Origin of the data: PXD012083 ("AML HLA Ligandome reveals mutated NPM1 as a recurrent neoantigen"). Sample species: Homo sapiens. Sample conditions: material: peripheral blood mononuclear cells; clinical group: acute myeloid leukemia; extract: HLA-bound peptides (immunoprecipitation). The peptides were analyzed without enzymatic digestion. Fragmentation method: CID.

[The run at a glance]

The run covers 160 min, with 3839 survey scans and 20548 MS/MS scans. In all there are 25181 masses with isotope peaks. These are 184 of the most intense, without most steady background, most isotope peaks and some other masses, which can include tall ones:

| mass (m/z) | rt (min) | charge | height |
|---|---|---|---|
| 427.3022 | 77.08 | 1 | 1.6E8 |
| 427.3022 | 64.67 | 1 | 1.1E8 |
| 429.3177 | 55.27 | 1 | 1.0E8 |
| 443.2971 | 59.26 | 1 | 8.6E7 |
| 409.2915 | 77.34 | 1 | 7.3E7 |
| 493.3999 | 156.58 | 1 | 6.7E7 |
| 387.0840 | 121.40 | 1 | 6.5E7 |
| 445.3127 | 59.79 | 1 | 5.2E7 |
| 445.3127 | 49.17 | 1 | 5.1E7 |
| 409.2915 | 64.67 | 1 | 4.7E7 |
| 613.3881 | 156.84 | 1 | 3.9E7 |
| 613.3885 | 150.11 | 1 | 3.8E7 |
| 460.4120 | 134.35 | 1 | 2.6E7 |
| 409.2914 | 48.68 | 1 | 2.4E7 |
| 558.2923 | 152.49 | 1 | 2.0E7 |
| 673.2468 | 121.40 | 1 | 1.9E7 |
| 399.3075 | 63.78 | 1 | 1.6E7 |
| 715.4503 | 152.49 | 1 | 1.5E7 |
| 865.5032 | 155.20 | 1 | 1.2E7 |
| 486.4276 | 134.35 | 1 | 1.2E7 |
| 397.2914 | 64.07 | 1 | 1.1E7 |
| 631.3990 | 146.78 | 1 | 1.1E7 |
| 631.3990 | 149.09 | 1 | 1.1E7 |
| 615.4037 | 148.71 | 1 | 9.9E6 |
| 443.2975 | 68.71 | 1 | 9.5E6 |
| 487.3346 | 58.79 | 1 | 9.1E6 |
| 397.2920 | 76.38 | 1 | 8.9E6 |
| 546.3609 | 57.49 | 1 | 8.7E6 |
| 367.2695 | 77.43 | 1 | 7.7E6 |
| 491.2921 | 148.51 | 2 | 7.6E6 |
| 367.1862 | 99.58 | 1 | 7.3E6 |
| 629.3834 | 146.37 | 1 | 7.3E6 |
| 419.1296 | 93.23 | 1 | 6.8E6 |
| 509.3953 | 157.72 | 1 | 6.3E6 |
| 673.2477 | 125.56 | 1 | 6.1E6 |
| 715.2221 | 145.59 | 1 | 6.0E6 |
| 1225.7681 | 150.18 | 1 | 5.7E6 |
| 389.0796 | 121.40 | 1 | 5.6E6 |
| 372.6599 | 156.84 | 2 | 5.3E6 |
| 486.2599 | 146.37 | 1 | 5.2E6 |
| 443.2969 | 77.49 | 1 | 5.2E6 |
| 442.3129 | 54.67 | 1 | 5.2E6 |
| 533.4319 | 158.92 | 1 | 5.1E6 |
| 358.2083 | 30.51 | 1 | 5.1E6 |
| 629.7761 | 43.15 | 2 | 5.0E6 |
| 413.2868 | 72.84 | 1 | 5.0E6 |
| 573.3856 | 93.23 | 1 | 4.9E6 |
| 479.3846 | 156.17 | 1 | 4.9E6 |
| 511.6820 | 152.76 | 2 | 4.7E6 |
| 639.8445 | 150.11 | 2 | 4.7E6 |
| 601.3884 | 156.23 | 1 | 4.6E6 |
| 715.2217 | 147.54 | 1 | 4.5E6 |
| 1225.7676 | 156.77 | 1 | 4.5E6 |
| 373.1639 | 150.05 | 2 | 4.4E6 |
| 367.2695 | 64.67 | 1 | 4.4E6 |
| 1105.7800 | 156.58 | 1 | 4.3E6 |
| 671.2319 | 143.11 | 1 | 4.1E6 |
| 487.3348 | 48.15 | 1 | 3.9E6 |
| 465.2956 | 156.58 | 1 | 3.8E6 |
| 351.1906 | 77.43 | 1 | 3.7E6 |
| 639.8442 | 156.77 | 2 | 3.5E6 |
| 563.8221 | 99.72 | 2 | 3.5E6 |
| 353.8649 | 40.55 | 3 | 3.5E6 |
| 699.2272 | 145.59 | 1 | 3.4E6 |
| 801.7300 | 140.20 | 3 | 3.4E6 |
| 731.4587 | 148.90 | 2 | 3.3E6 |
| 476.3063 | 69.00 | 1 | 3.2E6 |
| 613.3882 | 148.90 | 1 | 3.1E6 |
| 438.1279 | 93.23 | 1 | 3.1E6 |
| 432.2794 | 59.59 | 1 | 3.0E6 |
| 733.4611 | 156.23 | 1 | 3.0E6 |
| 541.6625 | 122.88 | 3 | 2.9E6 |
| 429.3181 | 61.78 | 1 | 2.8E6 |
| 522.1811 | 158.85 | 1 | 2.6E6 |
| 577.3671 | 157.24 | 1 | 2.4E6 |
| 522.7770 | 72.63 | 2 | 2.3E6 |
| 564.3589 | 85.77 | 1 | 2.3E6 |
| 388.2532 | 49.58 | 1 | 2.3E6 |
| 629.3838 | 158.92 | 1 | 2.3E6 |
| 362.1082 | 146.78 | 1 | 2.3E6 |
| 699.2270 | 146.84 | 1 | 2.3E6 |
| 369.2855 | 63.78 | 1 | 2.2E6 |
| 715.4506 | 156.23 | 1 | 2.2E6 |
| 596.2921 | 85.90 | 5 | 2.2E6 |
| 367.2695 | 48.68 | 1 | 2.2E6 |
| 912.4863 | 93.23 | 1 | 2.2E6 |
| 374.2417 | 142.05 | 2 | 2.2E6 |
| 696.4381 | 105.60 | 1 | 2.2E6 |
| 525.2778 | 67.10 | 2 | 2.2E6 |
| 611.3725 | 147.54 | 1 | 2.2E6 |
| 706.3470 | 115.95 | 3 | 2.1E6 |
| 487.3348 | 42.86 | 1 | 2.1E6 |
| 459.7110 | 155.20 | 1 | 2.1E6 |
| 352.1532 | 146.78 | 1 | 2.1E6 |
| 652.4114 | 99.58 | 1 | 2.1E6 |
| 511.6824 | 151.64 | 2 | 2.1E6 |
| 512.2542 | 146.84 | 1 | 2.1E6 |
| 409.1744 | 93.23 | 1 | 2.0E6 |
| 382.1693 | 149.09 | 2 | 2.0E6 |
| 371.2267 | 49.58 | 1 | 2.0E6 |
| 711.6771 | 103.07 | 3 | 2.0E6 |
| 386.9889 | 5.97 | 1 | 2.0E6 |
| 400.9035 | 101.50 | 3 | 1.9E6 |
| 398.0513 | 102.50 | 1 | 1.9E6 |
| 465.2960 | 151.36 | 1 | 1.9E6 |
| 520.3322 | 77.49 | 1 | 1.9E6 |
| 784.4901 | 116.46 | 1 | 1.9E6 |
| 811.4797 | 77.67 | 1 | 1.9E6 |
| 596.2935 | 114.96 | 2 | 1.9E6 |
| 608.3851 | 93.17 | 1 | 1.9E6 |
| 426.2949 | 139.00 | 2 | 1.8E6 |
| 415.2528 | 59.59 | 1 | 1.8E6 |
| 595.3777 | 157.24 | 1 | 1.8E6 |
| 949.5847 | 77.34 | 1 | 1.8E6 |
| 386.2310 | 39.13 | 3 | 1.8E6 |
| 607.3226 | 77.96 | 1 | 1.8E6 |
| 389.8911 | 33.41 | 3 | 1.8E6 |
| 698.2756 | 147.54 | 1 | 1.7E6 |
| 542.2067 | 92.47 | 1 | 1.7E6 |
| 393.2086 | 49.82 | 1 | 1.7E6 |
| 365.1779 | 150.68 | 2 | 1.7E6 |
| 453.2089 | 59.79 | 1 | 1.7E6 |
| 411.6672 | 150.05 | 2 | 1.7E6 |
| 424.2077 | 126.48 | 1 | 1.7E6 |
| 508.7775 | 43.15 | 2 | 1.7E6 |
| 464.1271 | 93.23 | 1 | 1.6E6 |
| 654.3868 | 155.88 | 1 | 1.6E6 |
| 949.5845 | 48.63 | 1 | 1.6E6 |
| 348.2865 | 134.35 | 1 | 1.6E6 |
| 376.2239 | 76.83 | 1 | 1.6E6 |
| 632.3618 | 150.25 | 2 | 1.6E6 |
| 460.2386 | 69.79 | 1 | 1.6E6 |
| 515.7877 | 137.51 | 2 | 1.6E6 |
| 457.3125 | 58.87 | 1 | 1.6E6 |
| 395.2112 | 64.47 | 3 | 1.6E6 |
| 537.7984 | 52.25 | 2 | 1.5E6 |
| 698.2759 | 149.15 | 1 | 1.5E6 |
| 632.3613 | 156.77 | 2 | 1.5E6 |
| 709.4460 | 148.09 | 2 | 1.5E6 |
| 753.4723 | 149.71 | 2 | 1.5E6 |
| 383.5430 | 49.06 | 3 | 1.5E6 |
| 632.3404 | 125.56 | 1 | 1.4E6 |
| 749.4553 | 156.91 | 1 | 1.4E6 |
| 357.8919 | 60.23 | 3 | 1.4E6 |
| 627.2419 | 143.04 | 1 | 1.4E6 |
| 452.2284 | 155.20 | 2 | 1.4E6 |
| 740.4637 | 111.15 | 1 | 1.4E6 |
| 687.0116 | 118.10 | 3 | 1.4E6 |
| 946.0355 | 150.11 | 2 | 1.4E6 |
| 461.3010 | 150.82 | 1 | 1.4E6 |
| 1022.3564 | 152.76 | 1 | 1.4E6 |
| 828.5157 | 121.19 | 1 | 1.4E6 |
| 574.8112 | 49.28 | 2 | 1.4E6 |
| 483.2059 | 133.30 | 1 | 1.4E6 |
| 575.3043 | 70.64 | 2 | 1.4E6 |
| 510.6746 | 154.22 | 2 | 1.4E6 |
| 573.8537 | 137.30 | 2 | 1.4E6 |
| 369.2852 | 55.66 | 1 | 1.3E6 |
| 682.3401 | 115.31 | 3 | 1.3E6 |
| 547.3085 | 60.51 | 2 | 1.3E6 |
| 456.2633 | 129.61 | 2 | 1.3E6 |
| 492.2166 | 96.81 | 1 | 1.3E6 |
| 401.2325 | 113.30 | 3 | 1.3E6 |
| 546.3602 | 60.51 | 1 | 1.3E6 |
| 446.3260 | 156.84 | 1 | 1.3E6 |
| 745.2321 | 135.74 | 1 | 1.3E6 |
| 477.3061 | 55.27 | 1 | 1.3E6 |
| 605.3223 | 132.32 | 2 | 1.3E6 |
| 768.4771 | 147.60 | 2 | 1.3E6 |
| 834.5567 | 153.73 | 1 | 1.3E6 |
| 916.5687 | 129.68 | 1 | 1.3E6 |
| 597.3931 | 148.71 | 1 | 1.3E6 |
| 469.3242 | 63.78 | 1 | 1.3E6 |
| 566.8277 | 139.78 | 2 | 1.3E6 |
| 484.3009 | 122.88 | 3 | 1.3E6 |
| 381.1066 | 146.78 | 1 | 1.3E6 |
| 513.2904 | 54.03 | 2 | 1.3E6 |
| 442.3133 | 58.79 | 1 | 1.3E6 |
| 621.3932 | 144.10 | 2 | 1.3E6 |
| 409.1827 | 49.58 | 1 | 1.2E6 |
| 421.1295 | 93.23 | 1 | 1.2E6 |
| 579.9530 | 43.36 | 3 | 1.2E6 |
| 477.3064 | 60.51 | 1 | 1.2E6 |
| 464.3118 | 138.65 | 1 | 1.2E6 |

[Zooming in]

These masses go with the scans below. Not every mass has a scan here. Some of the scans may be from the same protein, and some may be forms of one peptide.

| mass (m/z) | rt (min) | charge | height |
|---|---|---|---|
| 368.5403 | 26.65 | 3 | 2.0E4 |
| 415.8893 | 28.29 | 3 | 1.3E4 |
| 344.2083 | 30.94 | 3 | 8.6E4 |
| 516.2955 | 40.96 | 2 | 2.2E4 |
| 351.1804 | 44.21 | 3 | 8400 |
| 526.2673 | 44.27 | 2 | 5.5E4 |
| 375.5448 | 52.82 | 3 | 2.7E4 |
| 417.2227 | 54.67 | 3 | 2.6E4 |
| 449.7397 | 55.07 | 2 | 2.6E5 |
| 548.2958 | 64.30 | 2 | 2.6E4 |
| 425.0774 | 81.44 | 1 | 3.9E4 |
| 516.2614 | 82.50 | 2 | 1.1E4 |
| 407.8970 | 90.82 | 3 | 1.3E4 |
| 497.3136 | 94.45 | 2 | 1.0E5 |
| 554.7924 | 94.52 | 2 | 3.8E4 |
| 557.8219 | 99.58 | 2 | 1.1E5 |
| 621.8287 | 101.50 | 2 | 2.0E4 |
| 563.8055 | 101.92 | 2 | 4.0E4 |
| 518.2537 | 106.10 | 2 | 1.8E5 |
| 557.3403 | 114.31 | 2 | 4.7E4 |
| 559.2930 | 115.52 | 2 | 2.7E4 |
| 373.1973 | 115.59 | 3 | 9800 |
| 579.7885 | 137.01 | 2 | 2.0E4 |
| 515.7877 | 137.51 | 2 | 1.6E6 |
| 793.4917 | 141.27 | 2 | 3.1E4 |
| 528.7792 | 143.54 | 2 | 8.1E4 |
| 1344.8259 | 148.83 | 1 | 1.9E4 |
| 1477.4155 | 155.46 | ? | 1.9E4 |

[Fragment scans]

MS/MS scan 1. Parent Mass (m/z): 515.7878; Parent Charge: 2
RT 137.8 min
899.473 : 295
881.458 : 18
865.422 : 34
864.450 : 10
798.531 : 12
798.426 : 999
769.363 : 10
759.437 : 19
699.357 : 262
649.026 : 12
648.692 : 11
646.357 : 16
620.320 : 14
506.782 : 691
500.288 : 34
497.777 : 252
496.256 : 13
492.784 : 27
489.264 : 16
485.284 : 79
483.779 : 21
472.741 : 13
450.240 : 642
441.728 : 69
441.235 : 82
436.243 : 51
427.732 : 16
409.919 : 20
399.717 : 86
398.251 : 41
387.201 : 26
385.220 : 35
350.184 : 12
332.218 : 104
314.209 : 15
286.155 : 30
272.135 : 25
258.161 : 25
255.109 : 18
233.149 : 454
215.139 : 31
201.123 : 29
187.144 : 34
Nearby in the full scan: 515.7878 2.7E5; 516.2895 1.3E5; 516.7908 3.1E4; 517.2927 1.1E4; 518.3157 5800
Sequence: DRLQWVTI (99%)
Source protein: Sorting nexin-17 (SNX17, Q15036)
Identified fragments:
| m/z | ion |
|---|---|
| 233.149 | y(2) |
| 332.218 | y(3) |
| 646.357 | y(5) |
| 759.437 | y(6) |
| 272.135 | b(2) |
| 385.220 | b(3) |
| 699.357 | b(5) |
| 350.184 | b(5)^2 |
| 798.426 | b(6) |
| 399.717 | b(6)^2 |
| 899.473 | b(7) |
| 450.240 | b(7)^2 |
| 215.139 | y(2)-H2O |
| 314.209 | y(3)-H2O |
| 500.288 | y(4)-H2O |
| 255.109 | b(2)-NH3 |
| 496.256 | b(4)-NH3 |
| 881.458 | b(7)-H2O |
| 441.235 | b(7)-H2O^2 |
| 441.728 | b(7)-NH3^2 |
| 506.782 | p-H2O^2 |
| 201.123 | internal VT |
| 258.161 | internal WV-CO |
| 286.155 | internal WV |
| 387.201 | internal WVT |
| 398.251 | internal RLQ |

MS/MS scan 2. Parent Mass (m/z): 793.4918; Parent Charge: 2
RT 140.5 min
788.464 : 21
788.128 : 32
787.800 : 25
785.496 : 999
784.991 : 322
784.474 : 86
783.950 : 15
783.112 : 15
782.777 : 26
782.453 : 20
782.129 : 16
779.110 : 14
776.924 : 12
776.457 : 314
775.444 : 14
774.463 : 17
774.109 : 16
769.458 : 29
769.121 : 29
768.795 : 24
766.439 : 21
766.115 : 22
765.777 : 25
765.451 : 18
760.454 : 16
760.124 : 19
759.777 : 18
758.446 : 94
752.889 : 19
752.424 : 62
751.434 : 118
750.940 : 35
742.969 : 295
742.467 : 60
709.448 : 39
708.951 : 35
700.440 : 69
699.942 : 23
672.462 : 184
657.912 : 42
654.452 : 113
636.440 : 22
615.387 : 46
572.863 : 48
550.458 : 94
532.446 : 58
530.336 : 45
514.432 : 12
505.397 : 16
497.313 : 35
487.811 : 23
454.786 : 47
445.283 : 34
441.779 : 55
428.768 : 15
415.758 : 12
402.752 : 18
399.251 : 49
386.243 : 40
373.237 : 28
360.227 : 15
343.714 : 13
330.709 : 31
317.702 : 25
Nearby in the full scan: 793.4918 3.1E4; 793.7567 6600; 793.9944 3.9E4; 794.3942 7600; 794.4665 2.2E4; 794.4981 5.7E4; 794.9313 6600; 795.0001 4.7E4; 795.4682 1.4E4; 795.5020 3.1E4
Sequence: no peptide assigned

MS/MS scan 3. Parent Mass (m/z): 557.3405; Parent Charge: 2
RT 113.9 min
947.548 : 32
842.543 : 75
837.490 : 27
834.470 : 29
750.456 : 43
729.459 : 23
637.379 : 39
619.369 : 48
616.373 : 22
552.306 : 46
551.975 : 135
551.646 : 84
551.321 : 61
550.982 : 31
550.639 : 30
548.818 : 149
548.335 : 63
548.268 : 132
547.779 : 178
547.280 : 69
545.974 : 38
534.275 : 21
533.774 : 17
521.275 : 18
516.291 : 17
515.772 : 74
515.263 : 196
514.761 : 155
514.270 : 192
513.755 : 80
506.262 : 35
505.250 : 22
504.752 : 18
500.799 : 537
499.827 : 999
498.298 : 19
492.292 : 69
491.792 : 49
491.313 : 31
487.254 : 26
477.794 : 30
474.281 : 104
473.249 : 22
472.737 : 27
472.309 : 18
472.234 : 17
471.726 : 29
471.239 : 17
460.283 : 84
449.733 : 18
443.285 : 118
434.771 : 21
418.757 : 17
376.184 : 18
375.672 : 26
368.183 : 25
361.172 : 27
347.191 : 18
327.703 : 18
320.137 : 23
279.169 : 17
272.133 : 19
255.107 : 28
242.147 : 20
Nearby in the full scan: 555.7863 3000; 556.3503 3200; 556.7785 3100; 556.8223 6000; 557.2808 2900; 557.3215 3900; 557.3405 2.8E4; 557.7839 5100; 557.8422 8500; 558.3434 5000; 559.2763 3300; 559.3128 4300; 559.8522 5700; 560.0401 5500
Sequence: DRLLRISQL (99%)
Source protein: Centrosomal protein of 295 kDa (CEP295, Q9C0D2)
Identified fragments:
| m/z | ion |
|---|---|
| 347.191 | y(3) |
| 460.283 | y(4) |
| 616.373 | y(5) |
| 729.459 | y(6) |
| 842.543 | y(7) |
| 499.827 | y(8)^2 |
| 272.133 | b(2) |
| 498.298 | b(4) |
| 327.703 | b(5)^2 |
| 491.792 | b(8)^2 |
| 242.147 | y(2)-H2O |
| 491.313 | y(8)-NH3^2 |
| 255.107 | b(2)-NH3 |
| 637.379 | b(5)-NH3 |
| 750.456 | b(6)-NH3 |
| 837.490 | b(7)-NH3 |
| 418.757 | b(7)-H2O^2 |
| 548.335 | p-H2O^2 |
| 548.818 | p-NH3^2 |

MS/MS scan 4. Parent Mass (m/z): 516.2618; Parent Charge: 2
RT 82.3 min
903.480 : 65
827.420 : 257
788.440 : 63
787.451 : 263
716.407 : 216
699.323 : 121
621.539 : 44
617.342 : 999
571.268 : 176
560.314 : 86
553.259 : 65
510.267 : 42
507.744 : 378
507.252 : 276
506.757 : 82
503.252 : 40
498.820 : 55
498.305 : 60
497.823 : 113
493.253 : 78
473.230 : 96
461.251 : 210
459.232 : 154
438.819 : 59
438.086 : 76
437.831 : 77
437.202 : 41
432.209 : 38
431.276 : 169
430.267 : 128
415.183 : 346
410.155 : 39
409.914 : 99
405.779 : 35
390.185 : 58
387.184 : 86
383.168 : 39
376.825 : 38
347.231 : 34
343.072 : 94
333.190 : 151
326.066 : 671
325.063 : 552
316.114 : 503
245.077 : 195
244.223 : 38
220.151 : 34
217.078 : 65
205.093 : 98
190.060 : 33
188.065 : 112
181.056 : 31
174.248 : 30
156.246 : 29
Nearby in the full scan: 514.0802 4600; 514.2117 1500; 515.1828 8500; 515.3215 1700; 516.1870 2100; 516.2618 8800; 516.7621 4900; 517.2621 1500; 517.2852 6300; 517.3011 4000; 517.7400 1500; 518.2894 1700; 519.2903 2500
Sequence: DEAVGVQKW (99%)
Source protein: Bridge-like lipid transfer protein family member 2 (BLTP2, Q14667)
Identified fragments:
| m/z | ion |
|---|---|
| 333.190 | y(2) |
| 461.251 | y(3) |
| 560.314 | y(4) |
| 617.342 | y(5) |
| 716.407 | y(6) |
| 787.451 | y(7) |
| 245.077 | b(2) |
| 316.114 | b(3) |
| 415.183 | b(4) |
| 571.268 | b(6) |
| 699.323 | b(7) |
| 827.420 | b(8) |
| 553.259 | b(6)-H2O |
| 217.078 | a(2) |
| 387.184 | a(4) |
| 507.252 | p-H2O^2 |
| 507.744 | p-NH3^2 |

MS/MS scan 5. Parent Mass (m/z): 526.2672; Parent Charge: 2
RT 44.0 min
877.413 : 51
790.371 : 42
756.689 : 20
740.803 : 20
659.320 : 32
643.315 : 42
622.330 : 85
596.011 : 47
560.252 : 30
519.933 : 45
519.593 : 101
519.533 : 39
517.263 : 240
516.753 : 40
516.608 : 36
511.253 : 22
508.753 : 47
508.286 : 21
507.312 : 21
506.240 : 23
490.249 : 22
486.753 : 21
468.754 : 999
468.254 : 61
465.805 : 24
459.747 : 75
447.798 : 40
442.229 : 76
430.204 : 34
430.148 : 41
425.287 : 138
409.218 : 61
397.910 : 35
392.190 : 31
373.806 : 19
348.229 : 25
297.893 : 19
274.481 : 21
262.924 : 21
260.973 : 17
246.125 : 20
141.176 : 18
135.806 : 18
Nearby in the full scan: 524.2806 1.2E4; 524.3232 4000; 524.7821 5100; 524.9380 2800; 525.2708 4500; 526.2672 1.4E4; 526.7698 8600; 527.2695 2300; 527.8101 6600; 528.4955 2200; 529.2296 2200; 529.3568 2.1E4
Sequence: DASRNVFSR (99%)
Source protein: Capping protein, Arp2/3 and myosin-I linker protein 2 (CARMIL2, Q6F5E8)
Identified fragments:
| m/z | ion |
|---|---|
| 409.218 | y(3) |
| 508.286 | y(4) |
| 622.330 | y(5) |
| 468.754 | y(8)^2 |
| 430.204 | b(4) |
| 643.315 | b(6) |
| 877.413 | b(8) |
| 392.190 | y(3)-NH3 |
| 459.747 | y(8)-H2O^2 |
| 517.263 | p-H2O^2 |

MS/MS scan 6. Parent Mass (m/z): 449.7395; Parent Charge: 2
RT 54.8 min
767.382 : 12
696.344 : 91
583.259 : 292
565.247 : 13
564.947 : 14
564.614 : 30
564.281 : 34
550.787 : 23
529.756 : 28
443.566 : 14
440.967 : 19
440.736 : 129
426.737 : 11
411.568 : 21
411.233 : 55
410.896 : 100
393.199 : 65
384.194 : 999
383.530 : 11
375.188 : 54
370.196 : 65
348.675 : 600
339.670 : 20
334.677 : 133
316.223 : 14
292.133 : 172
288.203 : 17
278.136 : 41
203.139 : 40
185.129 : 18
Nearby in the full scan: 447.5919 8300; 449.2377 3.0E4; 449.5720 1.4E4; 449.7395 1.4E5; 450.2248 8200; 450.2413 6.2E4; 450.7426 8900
Sequence: SRSDHLAL (90%)
Source protein: Krueppel-like factor 6 (KLF6, Q99612) (or a close relative)
Identified fragments:
| m/z | ion |
|---|---|
| 203.139 | y(2) |
| 316.223 | y(3) |
| 583.259 | b(5) |
| 292.133 | b(5)^2 |
| 696.344 | b(6) |
| 348.675 | b(6)^2 |
| 767.382 | b(7) |
| 384.194 | b(7)^2 |
| 185.129 | y(2)-H2O |
| 565.247 | b(5)-H2O |
| 339.670 | b(6)-H2O^2 |
| 375.188 | b(7)-H2O^2 |
| 440.736 | p-H2O^2 |

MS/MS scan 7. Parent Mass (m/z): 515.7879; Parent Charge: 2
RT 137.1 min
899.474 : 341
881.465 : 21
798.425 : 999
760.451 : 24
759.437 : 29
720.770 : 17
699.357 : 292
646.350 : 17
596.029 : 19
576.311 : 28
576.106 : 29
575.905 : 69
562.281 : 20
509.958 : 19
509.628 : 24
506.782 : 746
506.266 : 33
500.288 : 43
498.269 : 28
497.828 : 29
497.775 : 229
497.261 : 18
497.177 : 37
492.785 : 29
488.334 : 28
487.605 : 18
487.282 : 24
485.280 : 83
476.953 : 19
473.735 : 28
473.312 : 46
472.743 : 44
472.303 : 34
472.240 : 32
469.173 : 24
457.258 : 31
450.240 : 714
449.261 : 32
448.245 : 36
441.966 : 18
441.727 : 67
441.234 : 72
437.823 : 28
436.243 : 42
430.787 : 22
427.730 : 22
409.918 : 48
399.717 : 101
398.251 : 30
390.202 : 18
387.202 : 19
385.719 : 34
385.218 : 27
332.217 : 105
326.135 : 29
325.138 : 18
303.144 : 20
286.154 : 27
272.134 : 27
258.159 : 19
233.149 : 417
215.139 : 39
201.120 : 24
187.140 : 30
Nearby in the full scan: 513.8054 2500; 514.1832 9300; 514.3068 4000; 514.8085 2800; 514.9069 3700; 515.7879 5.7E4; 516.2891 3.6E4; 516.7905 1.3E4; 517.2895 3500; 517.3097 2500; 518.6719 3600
Same precursor as scan 1. Shared peaks include that scan's b(6), b(6)^2, b(7), b(7)^2, y(2), y(3), y(5) and y(6).
Sequence: DRLQWVTI (95%)
Source protein: Sorting nexin-17 (SNX17, Q15036)
Identified fragments:
| m/z | ion |
|---|---|
| 233.149 | y(2) |
| 332.217 | y(3) |
| 646.350 | y(5) |
| 759.437 | y(6) |
| 272.134 | b(2) |
| 385.218 | b(3) |
| 699.357 | b(5) |
| 798.425 | b(6) |
| 399.717 | b(6)^2 |
| 899.474 | b(7) |
| 450.240 | b(7)^2 |
| 215.139 | y(2)-H2O |
| 500.288 | y(4)-H2O |
| 881.465 | b(7)-H2O |
| 441.234 | b(7)-H2O^2 |
| 441.727 | b(7)-NH3^2 |
| 506.782 | p-H2O^2 |
| 258.159 | internal WV-CO |
| 286.154 | internal WV |
| 387.202 | internal WVT |
| 398.251 | internal RLQ |

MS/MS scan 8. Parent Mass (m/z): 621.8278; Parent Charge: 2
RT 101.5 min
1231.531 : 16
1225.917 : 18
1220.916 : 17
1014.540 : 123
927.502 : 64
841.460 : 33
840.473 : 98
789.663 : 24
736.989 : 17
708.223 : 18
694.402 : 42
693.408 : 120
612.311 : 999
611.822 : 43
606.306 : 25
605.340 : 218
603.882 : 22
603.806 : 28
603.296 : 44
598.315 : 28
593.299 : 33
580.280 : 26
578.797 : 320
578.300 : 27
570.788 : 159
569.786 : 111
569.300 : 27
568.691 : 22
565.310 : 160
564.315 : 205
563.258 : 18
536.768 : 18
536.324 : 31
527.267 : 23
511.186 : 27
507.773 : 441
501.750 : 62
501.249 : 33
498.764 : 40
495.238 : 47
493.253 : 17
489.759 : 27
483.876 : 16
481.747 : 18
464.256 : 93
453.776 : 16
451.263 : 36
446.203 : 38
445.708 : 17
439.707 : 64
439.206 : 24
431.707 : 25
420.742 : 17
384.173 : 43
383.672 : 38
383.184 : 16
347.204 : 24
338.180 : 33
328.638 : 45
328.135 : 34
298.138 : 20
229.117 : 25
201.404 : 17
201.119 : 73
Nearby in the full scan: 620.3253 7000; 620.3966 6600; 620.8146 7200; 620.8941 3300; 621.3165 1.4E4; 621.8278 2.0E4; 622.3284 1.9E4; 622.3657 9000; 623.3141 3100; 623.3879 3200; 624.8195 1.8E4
Sequence: DISSFKNIYR (99%)
Source protein: DCN1-like protein 5 (DCUN1D5, Q9BTE7)
Identified fragments:
| m/z | ion |
|---|---|
| 338.180 | y(2) |
| 451.263 | y(3) |
| 565.310 | y(4) |
| 693.408 | y(5) |
| 347.204 | y(5)^2 |
| 840.473 | y(6) |
| 420.742 | y(6)^2 |
| 927.502 | y(7) |
| 464.256 | y(7)^2 |
| 1014.540 | y(8) |
| 507.773 | y(8)^2 |
| 564.315 | y(9)^2 |
| 229.117 | b(2) |
| 498.764 | y(8)-H2O^2 |
| 298.138 | b(3)-H2O |

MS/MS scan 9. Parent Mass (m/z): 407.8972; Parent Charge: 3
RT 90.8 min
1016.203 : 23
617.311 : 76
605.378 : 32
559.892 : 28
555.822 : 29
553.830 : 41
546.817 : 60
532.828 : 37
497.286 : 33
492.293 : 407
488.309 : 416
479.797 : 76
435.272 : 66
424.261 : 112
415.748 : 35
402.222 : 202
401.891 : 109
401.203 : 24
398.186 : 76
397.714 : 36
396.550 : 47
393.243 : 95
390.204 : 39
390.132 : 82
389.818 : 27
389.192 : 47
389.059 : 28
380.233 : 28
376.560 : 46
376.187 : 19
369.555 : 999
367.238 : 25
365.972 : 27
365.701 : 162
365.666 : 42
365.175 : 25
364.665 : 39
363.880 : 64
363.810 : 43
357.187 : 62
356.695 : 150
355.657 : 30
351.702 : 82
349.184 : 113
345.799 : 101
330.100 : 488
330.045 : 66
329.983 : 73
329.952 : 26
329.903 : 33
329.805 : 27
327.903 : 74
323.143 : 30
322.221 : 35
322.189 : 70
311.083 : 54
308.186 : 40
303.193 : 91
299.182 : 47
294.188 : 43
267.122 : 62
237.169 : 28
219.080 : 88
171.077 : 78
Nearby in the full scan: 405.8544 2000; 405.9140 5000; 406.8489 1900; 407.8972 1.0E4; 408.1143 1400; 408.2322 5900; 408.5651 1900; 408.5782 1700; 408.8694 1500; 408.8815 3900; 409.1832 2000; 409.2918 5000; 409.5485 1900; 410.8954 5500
Sequence: DMKNKLGIFR (99%)
Source protein: Regulator of G-protein signaling 3 (RGS3, P49796)
Identified fragments:
| m/z | ion |
|---|---|
| 322.189 | y(2) |
| 435.272 | y(3) |
| 492.293 | y(4) |
| 605.378 | y(5) |
| 303.193 | y(5)^2 |
| 367.238 | y(6)^2 |
| 424.261 | y(7)^2 |
| 488.309 | y(8)^2 |
| 553.830 | y(9)^2 |
| 369.555 | y(9)^3 |
| 617.311 | b(5) |
| 365.701 | b(6)^2 |
| 415.748 | y(7)-NH3^2 |
| 479.797 | y(8)-NH3^2 |
| 356.695 | b(6)-H2O^2 |
| 357.187 | b(6)-NH3^2 |
| 219.080 | a(2) |
| 401.891 | p-H2O^3 |
| 402.222 | p-NH3^3 |

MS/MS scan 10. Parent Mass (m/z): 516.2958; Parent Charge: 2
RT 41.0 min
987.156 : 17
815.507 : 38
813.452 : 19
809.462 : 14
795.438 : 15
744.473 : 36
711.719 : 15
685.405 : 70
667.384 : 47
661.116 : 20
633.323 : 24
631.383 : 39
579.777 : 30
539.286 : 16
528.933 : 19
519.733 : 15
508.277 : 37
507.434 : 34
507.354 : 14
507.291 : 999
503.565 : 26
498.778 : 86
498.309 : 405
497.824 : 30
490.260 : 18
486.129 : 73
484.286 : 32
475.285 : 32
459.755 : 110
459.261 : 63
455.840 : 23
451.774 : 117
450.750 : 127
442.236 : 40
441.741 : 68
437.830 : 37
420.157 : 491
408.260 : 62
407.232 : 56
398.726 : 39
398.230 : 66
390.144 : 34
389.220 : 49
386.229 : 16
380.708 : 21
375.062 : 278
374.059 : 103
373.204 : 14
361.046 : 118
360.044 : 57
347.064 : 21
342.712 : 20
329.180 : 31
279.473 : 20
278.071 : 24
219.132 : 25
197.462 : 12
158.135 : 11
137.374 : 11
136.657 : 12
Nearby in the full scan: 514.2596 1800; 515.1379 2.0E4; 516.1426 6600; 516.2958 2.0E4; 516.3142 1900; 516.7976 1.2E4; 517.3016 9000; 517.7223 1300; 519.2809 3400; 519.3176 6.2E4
Sequence: ESALRKQSL (99%)
Source protein: Transforming acidic coiled-coil-containing protein 3 (TACC3, Q9Y6A5)
Identified fragments:
| m/z | ion |
|---|---|
| 219.132 | y(2) |
| 475.285 | y(4) |
| 631.383 | y(5) |
| 744.473 | y(6) |
| 815.507 | y(7) |
| 408.260 | y(7)^2 |
| 451.774 | y(8)^2 |
| 685.405 | b(6) |
| 813.452 | b(7) |
| 407.232 | b(7)^2 |
| 450.750 | b(8)^2 |
| 329.180 | y(3)-H2O |
| 539.286 | b(5)-H2O |
| 667.384 | b(6)-H2O |
| 795.438 | b(7)-H2O |
| 398.230 | b(7)-H2O^2 |
| 398.726 | b(7)-NH3^2 |
| 441.741 | b(8)-H2O^2 |
| 442.236 | b(8)-NH3^2 |
| 507.291 | p-H2O^2 |

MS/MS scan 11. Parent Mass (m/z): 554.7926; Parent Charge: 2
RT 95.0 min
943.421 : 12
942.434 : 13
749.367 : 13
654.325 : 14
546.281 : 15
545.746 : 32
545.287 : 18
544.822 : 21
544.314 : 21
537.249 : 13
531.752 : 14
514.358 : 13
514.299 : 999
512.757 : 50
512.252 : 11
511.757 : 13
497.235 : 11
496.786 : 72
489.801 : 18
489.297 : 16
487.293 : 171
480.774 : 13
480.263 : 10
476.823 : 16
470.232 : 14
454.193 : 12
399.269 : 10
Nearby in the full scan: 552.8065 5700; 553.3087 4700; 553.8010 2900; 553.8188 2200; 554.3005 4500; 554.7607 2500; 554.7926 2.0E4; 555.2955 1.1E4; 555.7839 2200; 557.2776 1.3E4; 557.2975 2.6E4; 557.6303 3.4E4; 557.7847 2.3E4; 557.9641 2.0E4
Sequence: no confident match

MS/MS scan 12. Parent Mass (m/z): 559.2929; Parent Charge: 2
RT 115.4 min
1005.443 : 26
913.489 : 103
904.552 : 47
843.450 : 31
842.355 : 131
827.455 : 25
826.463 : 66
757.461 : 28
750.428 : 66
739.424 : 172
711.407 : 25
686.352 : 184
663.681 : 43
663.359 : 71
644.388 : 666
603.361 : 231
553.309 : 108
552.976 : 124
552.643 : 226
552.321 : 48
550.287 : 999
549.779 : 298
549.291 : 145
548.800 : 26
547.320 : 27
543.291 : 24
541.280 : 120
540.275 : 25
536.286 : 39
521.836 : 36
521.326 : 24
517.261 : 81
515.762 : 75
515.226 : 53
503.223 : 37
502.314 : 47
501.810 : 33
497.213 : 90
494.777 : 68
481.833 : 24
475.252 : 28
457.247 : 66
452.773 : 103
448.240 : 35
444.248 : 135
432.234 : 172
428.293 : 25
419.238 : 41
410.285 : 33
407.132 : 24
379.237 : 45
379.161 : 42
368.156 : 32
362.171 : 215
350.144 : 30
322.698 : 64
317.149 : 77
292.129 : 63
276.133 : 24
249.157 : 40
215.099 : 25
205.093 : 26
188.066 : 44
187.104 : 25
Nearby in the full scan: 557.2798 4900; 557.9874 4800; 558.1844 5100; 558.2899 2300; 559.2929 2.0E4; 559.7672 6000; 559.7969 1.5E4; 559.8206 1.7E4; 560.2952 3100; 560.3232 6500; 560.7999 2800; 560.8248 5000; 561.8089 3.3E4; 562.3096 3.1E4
Sequence: FQRPPISSW (99%)
Source protein: Zinc finger protein 589 (ZNF589, Q86UQ0)
Identified fragments:
| m/z | ion |
|---|---|
| 292.129 | y(2) |
| 379.161 | y(3) |
| 686.352 | y(6) |
| 276.133 | b(2) |
| 432.234 | b(3) |
| 739.424 | b(6) |
| 826.463 | b(7) |
| 913.489 | b(8) |
| 457.247 | b(8)^2 |
| 448.240 | b(8)-H2O^2 |
| 550.287 | p-H2O^2 |

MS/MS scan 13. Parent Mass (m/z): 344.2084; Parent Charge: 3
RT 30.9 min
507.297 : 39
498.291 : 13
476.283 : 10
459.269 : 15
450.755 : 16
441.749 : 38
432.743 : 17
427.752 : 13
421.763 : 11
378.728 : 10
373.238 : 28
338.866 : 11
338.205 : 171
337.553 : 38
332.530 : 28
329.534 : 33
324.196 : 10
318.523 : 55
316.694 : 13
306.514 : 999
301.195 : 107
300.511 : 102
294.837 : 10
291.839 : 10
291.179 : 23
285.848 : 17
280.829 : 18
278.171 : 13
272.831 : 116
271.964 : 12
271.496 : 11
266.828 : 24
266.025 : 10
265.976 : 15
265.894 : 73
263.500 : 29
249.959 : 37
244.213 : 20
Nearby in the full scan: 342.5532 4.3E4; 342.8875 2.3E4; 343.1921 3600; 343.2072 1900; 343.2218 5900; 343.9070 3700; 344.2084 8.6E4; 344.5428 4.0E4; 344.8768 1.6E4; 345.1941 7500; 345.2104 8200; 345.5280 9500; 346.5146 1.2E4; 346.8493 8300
Sequence: ERLRSRTL (90%)
Source protein: Nuclear pore complex protein Nup93 (NUP93, Q8N1F7)
Identified fragments:
| m/z | ion |
|---|---|
| 476.283 | y(4) |
| 316.694 | y(5)^2 |
| 373.238 | y(6)^2 |
| 301.195 | y(7)^3 |
| 278.171 | b(4)^2 |
| 441.749 | b(7)-NH3^2 |
| 338.205 | p-H2O^3 |

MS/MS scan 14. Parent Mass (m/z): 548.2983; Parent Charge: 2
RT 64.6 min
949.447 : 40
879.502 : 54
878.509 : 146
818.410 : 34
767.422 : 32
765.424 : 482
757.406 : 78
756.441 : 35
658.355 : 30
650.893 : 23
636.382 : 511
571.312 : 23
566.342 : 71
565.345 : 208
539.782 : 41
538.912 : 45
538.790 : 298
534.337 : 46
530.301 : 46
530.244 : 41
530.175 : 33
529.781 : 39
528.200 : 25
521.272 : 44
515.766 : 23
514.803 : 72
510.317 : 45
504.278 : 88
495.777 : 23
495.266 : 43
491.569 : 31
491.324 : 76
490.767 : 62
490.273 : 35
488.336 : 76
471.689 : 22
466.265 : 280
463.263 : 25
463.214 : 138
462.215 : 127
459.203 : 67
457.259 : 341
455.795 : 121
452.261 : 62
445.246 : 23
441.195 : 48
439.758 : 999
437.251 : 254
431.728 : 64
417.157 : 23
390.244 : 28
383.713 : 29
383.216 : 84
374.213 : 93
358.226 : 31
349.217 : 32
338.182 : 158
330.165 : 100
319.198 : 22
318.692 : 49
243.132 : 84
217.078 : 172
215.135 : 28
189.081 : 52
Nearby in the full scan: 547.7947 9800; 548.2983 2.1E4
Sequence: unassigned
Several fragments fit a peptide of similar m/z: SEIEAKVRY (2+), giving b(3) 330.165, y(2) 338.182, y(3) 437.251, b(5) 530.244, y(4) 565.345, y(5) 636.382, b(7) 757.406, y(6) 765.424, y(7) 878.509

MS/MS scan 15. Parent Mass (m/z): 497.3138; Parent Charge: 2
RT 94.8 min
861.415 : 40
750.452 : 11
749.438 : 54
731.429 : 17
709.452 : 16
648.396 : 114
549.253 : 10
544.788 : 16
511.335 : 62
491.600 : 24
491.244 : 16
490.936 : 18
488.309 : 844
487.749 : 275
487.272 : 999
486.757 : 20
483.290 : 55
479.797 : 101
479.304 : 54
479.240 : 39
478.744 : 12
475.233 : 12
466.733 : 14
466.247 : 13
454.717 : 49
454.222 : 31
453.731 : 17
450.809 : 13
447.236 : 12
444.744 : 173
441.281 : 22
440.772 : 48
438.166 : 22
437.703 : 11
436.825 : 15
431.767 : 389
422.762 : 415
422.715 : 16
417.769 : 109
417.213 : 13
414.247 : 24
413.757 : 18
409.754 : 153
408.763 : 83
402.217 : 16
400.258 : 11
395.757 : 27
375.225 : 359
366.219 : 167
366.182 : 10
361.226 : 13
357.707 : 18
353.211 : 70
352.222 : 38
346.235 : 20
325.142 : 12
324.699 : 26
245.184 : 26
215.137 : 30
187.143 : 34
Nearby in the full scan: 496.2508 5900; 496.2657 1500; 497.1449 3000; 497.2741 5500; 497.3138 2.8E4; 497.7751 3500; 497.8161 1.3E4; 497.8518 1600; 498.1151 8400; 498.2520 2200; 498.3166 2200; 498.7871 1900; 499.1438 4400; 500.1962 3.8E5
Sequence: QRILHTLL (99%)
Source protein: Nuclear pore complex protein Nup93 (NUP93, Q8N1F7)
Identified fragments:
| m/z | ion |
|---|---|
| 245.184 | y(2) |
| 346.235 | y(3) |
| 483.290 | y(4) |
| 709.452 | y(6) |
| 511.335 | b(4) |
| 648.396 | b(5) |
| 324.699 | b(5)^2 |
| 749.438 | b(6) |
| 375.225 | b(6)^2 |
| 431.767 | b(7)^2 |
| 731.429 | b(6)-H2O |
| 366.219 | b(6)-H2O^2 |
| 422.762 | b(7)-H2O^2 |
| 488.309 | p-H2O^2 |
| 187.143 | internal TL-CO |
| 215.137 | internal TL |

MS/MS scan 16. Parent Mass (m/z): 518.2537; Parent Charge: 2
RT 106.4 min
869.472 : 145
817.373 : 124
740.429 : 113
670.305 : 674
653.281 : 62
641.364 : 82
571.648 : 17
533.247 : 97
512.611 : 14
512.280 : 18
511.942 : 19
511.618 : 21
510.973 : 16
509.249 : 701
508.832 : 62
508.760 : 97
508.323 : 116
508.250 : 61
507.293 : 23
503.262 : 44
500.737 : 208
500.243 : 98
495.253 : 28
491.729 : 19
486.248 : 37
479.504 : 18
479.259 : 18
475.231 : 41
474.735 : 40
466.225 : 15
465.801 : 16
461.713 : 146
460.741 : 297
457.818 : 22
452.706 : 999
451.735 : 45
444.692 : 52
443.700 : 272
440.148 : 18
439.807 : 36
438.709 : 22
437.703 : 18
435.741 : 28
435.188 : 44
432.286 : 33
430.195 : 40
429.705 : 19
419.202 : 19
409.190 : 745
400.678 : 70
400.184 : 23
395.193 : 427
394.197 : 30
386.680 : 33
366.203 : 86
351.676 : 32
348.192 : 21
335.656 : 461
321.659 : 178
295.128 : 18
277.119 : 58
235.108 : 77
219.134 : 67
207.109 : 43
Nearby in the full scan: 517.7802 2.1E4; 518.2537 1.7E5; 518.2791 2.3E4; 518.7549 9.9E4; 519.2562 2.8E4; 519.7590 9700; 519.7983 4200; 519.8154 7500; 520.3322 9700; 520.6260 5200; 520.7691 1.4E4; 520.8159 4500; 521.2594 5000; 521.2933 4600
Sequence: DRFNHFSL (99%)
Source protein: Glucose-6-phosphate isomerase (GPI, P06744)
Identified fragments:
| m/z | ion |
|---|---|
| 219.134 | y(2) |
| 366.203 | y(3) |
| 503.262 | y(4) |
| 460.741 | y(7)^2 |
| 419.202 | b(3) |
| 533.247 | b(4) |
| 670.305 | b(5) |
| 335.656 | b(5)^2 |
| 817.373 | b(6) |
| 409.190 | b(6)^2 |
| 452.706 | b(7)^2 |
| 348.192 | y(3)-H2O |
| 451.735 | y(7)-H2O^2 |
| 653.281 | b(5)-NH3 |
| 400.184 | b(6)-H2O^2 |
| 400.678 | b(6)-NH3^2 |
| 443.700 | b(7)-H2O^2 |
| 509.249 | p-H2O^2 |
| 235.108 | internal FS |

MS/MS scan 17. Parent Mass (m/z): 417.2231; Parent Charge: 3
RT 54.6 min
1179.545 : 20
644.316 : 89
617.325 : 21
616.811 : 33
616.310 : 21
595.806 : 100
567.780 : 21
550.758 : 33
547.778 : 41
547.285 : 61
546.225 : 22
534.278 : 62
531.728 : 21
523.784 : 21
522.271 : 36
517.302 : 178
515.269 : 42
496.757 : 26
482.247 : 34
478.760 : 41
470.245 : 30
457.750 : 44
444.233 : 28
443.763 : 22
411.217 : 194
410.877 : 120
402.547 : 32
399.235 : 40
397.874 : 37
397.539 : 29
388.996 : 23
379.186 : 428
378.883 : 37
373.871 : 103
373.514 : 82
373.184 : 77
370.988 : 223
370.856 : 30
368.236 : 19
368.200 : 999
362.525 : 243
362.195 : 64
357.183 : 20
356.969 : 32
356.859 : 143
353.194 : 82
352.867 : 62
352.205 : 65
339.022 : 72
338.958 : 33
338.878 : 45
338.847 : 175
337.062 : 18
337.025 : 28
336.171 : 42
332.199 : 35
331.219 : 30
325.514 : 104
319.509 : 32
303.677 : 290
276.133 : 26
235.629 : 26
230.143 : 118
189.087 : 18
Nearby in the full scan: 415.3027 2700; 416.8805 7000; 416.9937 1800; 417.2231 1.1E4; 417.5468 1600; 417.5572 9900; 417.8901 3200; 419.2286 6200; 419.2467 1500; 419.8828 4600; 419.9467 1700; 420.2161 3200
Sequence: RTWAERRQF (99%)
Source protein: Microprocessor complex subunit DGCR8 (DGCR8, Q8WYQ5)
Identified fragments:
| m/z | ion |
|---|---|
| 303.677 | y(4)^2 |
| 368.200 | y(5)^2 |
| 496.757 | y(7)^2 |
| 547.285 | y(8)^2 |
| 444.233 | b(3) |
| 515.269 | b(4) |
| 644.316 | b(5) |
| 478.760 | b(7)^2 |
| 276.133 | y(2)-H2O |
| 470.245 | b(7)-NH3^2 |
| 534.278 | b(8)-NH3^2 |
| 411.217 | p-H2O^3 |

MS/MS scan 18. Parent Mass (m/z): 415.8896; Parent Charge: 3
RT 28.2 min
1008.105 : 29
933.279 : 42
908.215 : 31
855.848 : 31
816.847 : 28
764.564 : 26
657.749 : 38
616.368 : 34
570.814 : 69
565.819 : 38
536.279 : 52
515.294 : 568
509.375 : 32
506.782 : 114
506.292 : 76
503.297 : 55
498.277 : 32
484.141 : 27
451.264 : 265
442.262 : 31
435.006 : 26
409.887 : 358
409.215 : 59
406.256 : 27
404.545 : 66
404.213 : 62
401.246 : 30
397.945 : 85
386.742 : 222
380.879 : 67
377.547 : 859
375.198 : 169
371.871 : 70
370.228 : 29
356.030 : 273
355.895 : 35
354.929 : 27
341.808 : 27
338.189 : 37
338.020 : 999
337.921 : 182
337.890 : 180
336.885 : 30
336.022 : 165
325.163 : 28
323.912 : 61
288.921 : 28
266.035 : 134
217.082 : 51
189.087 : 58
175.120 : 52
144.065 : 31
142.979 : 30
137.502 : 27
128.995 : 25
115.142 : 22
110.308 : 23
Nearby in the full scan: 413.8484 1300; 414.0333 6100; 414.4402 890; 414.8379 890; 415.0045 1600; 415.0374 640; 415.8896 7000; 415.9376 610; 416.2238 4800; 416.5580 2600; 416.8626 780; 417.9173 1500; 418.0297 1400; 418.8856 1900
Sequence: DTQERIKAER (98%)
Source protein: Transcription factor JunD (JUND, P17535)
Identified fragments:
| m/z | ion |
|---|---|
| 175.120 | y(1) |
| 375.198 | y(3) |
| 503.297 | y(4) |
| 616.368 | y(5) |
| 386.742 | y(6)^2 |
| 451.264 | y(7)^2 |
| 515.294 | y(8)^2 |
| 565.819 | y(9)^2 |
| 377.547 | y(9)^3 |
| 217.082 | b(2) |
| 536.279 | b(9)^2 |
| 442.262 | y(7)-H2O^2 |
| 506.292 | y(8)-H2O^2 |
| 506.782 | y(8)-NH3^2 |
| 189.087 | a(2) |
| 409.887 | p-H2O^3 |

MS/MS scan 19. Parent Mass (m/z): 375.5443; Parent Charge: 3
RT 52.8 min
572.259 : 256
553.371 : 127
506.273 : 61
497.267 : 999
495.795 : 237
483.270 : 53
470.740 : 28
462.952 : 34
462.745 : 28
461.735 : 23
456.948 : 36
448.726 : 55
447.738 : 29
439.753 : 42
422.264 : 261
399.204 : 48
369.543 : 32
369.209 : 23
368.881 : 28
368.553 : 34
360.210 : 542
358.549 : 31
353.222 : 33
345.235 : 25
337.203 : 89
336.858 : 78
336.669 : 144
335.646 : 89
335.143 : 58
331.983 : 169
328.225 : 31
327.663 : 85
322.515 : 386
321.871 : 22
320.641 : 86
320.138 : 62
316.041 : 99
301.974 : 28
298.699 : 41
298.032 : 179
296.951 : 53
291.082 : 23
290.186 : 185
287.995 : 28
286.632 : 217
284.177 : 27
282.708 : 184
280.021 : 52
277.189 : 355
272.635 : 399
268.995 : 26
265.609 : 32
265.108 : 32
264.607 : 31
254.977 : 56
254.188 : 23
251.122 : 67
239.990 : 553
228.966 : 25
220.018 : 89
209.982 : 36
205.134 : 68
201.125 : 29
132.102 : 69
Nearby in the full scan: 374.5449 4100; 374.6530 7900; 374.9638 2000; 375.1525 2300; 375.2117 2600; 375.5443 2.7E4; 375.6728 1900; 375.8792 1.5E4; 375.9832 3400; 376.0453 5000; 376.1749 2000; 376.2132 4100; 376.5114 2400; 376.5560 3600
Sequence: DRYHPKPVL (90%)
Source protein: Tyrosine-protein phosphatase non-receptor type 12 (PTPN12, Q05209)
Identified fragments:
| m/z | ion |
|---|---|
| 132.102 | y(1) |
| 328.225 | y(3) |
| 553.371 | y(5) |
| 277.189 | y(5)^2 |
| 572.259 | b(4) |
| 286.632 | b(4)^2 |
| 399.204 | b(6)^2 |
| 447.738 | b(7)^2 |
| 497.267 | b(8)^2 |
| 337.203 | y(6)-NH3^2 |
| 369.543 | p-H2O^3 |

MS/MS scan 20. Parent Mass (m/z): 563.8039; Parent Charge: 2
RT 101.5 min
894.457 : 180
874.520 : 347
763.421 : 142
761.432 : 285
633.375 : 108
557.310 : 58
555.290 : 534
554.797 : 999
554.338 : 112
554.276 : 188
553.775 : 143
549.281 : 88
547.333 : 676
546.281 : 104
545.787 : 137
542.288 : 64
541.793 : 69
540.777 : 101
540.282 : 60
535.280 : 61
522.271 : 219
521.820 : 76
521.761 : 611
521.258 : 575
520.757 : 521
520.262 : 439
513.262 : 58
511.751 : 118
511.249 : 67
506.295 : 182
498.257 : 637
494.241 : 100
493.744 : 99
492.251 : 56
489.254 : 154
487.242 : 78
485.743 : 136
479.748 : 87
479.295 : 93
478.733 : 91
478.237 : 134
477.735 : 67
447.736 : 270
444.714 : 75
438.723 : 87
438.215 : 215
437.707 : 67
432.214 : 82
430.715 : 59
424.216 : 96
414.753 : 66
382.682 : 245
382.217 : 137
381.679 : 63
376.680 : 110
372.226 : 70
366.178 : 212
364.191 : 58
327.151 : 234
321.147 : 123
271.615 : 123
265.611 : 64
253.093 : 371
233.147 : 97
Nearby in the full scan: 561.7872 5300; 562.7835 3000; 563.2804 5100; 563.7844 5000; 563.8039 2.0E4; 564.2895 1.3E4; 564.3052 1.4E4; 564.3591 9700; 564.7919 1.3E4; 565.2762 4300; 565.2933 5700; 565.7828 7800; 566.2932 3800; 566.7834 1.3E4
Sequence: DHIQRIMTL (99%)
Source protein: Protein Hook homolog 2 (HOOK2, Q96ED9)
Identified fragments:
| m/z | ion |
|---|---|
| 233.147 | y(2) |
| 364.191 | y(3) |
| 633.375 | y(5) |
| 761.432 | y(6) |
| 874.520 | y(7) |
| 506.295 | y(8)^2 |
| 253.093 | b(2) |
| 366.178 | b(3) |
| 494.241 | b(4) |
| 763.421 | b(6) |
| 382.217 | b(6)^2 |
| 894.457 | b(7) |
| 447.736 | b(7)^2 |
| 498.257 | b(8)^2 |
| 438.723 | b(7)-H2O^2 |
| 489.254 | b(8)-H2O^2 |
| 554.797 | p-H2O^2 |
| 555.290 | p-NH3^2 |

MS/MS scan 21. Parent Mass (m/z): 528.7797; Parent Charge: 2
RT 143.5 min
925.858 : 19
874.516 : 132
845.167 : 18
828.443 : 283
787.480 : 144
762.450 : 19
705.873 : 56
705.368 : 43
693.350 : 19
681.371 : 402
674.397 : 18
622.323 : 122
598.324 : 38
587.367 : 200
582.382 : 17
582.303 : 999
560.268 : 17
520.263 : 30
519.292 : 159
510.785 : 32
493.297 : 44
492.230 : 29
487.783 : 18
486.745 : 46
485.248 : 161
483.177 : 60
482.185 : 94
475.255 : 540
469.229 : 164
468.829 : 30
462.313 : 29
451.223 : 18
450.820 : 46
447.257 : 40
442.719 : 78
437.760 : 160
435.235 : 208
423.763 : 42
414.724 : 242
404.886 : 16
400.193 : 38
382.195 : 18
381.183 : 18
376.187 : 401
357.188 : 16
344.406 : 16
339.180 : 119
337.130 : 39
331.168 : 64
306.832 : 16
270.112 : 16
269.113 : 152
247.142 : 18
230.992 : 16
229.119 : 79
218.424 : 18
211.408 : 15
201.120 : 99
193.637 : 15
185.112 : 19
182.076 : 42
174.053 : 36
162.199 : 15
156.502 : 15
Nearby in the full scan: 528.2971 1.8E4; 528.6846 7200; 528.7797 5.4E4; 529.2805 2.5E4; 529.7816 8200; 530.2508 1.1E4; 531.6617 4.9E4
Sequence: DLFVFPYR (95%)
Source protein: Phosphatidylinositol 4-kinase alpha (PI4KA, P42356) (or a close relative)
Identified fragments:
| m/z | ion |
|---|---|
| 435.235 | y(3) |
| 582.303 | y(4) |
| 681.371 | y(5) |
| 828.443 | y(6) |
| 414.724 | y(6)^2 |
| 229.119 | b(2) |
| 376.187 | b(3) |
| 475.255 | b(4) |
| 622.323 | b(5) |
| 447.257 | a(4) |
| 520.263 | p-NH3^2 |
| 247.142 | internal FV |

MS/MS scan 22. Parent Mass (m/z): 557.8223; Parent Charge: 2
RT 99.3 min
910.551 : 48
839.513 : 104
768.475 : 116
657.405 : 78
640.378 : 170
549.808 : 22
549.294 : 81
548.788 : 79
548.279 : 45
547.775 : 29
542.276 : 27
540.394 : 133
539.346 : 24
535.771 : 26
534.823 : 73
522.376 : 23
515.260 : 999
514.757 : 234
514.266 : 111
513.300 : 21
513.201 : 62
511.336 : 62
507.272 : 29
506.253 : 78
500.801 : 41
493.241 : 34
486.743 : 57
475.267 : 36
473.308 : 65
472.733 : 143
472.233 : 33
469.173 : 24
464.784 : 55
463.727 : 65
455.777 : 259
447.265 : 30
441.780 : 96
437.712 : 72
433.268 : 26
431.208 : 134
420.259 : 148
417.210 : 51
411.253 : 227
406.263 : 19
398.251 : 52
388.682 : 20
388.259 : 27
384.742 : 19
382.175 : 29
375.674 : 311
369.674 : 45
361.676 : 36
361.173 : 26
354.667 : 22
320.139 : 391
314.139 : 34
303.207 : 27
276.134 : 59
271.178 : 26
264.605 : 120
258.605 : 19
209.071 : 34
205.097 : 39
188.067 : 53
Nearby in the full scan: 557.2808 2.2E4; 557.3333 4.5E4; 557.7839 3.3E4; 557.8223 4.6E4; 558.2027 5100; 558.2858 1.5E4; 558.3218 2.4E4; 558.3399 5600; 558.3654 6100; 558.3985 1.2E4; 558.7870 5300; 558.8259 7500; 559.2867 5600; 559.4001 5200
Sequence: RLQLEKAAW (99%)
Source protein: Ubiquitin carboxyl-terminal hydrolase 48 (USP48, Q86UV5)
Identified fragments:
| m/z | ion |
|---|---|
| 205.097 | y(1) |
| 276.134 | y(2) |
| 475.267 | y(4) |
| 398.251 | b(3) |
| 511.336 | b(4) |
| 640.378 | b(5) |
| 768.475 | b(6) |
| 384.742 | b(6)^2 |
| 839.513 | b(7) |
| 420.259 | b(7)^2 |
| 910.551 | b(8) |
| 455.777 | b(8)^2 |
| 411.253 | b(7)-H2O^2 |
| 447.265 | b(8)-NH3^2 |
| 271.178 | internal KAA |

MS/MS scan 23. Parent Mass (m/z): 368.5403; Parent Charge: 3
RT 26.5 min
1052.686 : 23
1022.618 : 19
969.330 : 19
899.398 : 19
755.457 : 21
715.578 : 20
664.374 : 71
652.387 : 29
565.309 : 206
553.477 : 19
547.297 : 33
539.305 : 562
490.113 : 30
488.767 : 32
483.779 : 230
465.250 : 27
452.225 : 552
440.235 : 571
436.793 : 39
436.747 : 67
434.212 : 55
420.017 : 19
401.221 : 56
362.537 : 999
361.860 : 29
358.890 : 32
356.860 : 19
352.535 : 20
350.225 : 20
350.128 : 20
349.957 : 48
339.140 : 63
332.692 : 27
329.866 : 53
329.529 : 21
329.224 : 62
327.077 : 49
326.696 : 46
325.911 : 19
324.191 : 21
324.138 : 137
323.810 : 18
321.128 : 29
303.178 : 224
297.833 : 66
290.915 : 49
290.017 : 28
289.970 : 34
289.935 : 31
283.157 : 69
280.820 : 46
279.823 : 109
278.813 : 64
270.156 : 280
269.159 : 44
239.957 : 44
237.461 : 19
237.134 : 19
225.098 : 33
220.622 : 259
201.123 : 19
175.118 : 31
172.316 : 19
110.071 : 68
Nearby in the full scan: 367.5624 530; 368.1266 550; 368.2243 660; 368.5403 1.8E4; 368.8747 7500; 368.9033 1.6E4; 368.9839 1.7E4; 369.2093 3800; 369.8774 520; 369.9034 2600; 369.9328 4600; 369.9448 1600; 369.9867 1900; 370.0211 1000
Sequence: HSNLIVHQR (99%)
Source protein: Zinc finger protein 134 (ZNF134, P52741)
Identified fragments:
| m/z | ion |
|---|---|
| 175.118 | y(1) |
| 303.178 | y(2) |
| 440.235 | y(3) |
| 220.622 | y(3)^2 |
| 539.305 | y(4) |
| 270.156 | y(4)^2 |
| 652.387 | y(5) |
| 326.696 | y(5)^2 |
| 483.779 | y(8)^2 |
| 225.098 | b(2) |
| 339.140 | b(3) |
| 452.225 | b(4) |
| 565.309 | b(5) |
| 283.157 | b(5)^2 |
| 664.374 | b(6) |
| 332.692 | b(6)^2 |
| 401.221 | b(7)^2 |
| 465.250 | b(8)^2 |
| 321.128 | b(3)-H2O |
| 434.212 | b(4)-H2O |
| 547.297 | b(5)-H2O |
| 362.537 | p-H2O^3 |
| 237.134 | internal VH |
| 110.071 | immonium H |

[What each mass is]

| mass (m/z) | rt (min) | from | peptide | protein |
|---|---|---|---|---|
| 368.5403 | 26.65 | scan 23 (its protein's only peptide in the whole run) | HSNLIVHQR | ZNF134 (rests on one peptide) |
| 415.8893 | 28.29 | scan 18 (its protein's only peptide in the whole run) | DTQERIKAER | JUND (rests on one peptide) |
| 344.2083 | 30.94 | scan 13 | ERLRSRTL | NUP93 |
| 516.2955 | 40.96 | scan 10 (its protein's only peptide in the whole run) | ESALRKQSL | TACC3 (rests on one peptide) |
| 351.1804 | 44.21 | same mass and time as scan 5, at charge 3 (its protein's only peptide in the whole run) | DASRNVFSR | CARMIL2 (rests on one peptide) |
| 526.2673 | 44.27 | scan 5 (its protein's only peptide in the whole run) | DASRNVFSR | CARMIL2 (rests on one peptide) |
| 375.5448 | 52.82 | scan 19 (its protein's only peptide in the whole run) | DRYHPKPVL | PTPN12 (rests on one peptide) |
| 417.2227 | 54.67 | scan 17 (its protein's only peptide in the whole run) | RTWAERRQF | DGCR8 (rests on one peptide) |
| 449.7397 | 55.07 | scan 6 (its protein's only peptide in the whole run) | SRSDHLAL | KLF6 (or a close relative) (rests on one peptide) |
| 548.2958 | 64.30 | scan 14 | not assigned | - |
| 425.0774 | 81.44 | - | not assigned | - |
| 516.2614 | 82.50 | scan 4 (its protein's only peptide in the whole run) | DEAVGVQKW | BLTP2 (rests on one peptide) |
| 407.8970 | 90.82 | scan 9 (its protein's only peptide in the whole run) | DMKNKLGIFR | RGS3 (rests on one peptide) |
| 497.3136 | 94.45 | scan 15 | QRILHTLL | NUP93 |
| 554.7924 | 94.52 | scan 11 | not assigned | - |
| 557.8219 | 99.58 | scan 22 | RLQLEKAAW | USP48 |
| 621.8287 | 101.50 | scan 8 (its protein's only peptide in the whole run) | DISSFKNIYR | DCUN1D5 (rests on one peptide) |
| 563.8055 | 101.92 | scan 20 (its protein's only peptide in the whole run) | DHIQRIMTL | HOOK2 (rests on one peptide) |
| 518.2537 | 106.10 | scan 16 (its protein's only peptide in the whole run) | DRFNHFSL | GPI (rests on one peptide) |
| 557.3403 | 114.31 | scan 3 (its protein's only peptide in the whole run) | DRLLRISQL | CEP295 (rests on one peptide) |
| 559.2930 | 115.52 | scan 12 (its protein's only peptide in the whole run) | FQRPPISSW | ZNF589 (rests on one peptide) |
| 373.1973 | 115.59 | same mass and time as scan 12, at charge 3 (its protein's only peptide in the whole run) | FQRPPISSW | ZNF589 (rests on one peptide) |
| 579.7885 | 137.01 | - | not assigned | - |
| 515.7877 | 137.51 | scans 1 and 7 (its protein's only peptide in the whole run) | DRLQWVTI | SNX17 (rests on one peptide) |
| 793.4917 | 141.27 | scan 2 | not assigned | - |
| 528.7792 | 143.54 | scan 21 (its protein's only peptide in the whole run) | DLFVFPYR | PI4KA (or a close relative) (rests on one peptide) |
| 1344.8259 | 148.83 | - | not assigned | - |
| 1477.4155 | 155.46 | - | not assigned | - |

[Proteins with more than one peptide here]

- Scans 13 and 15: 2 peptides of Nuclear pore complex protein Nup93 (NUP93, Q8N1F7). These scans cover residues 41-48 and 142-149 of its 819 residues.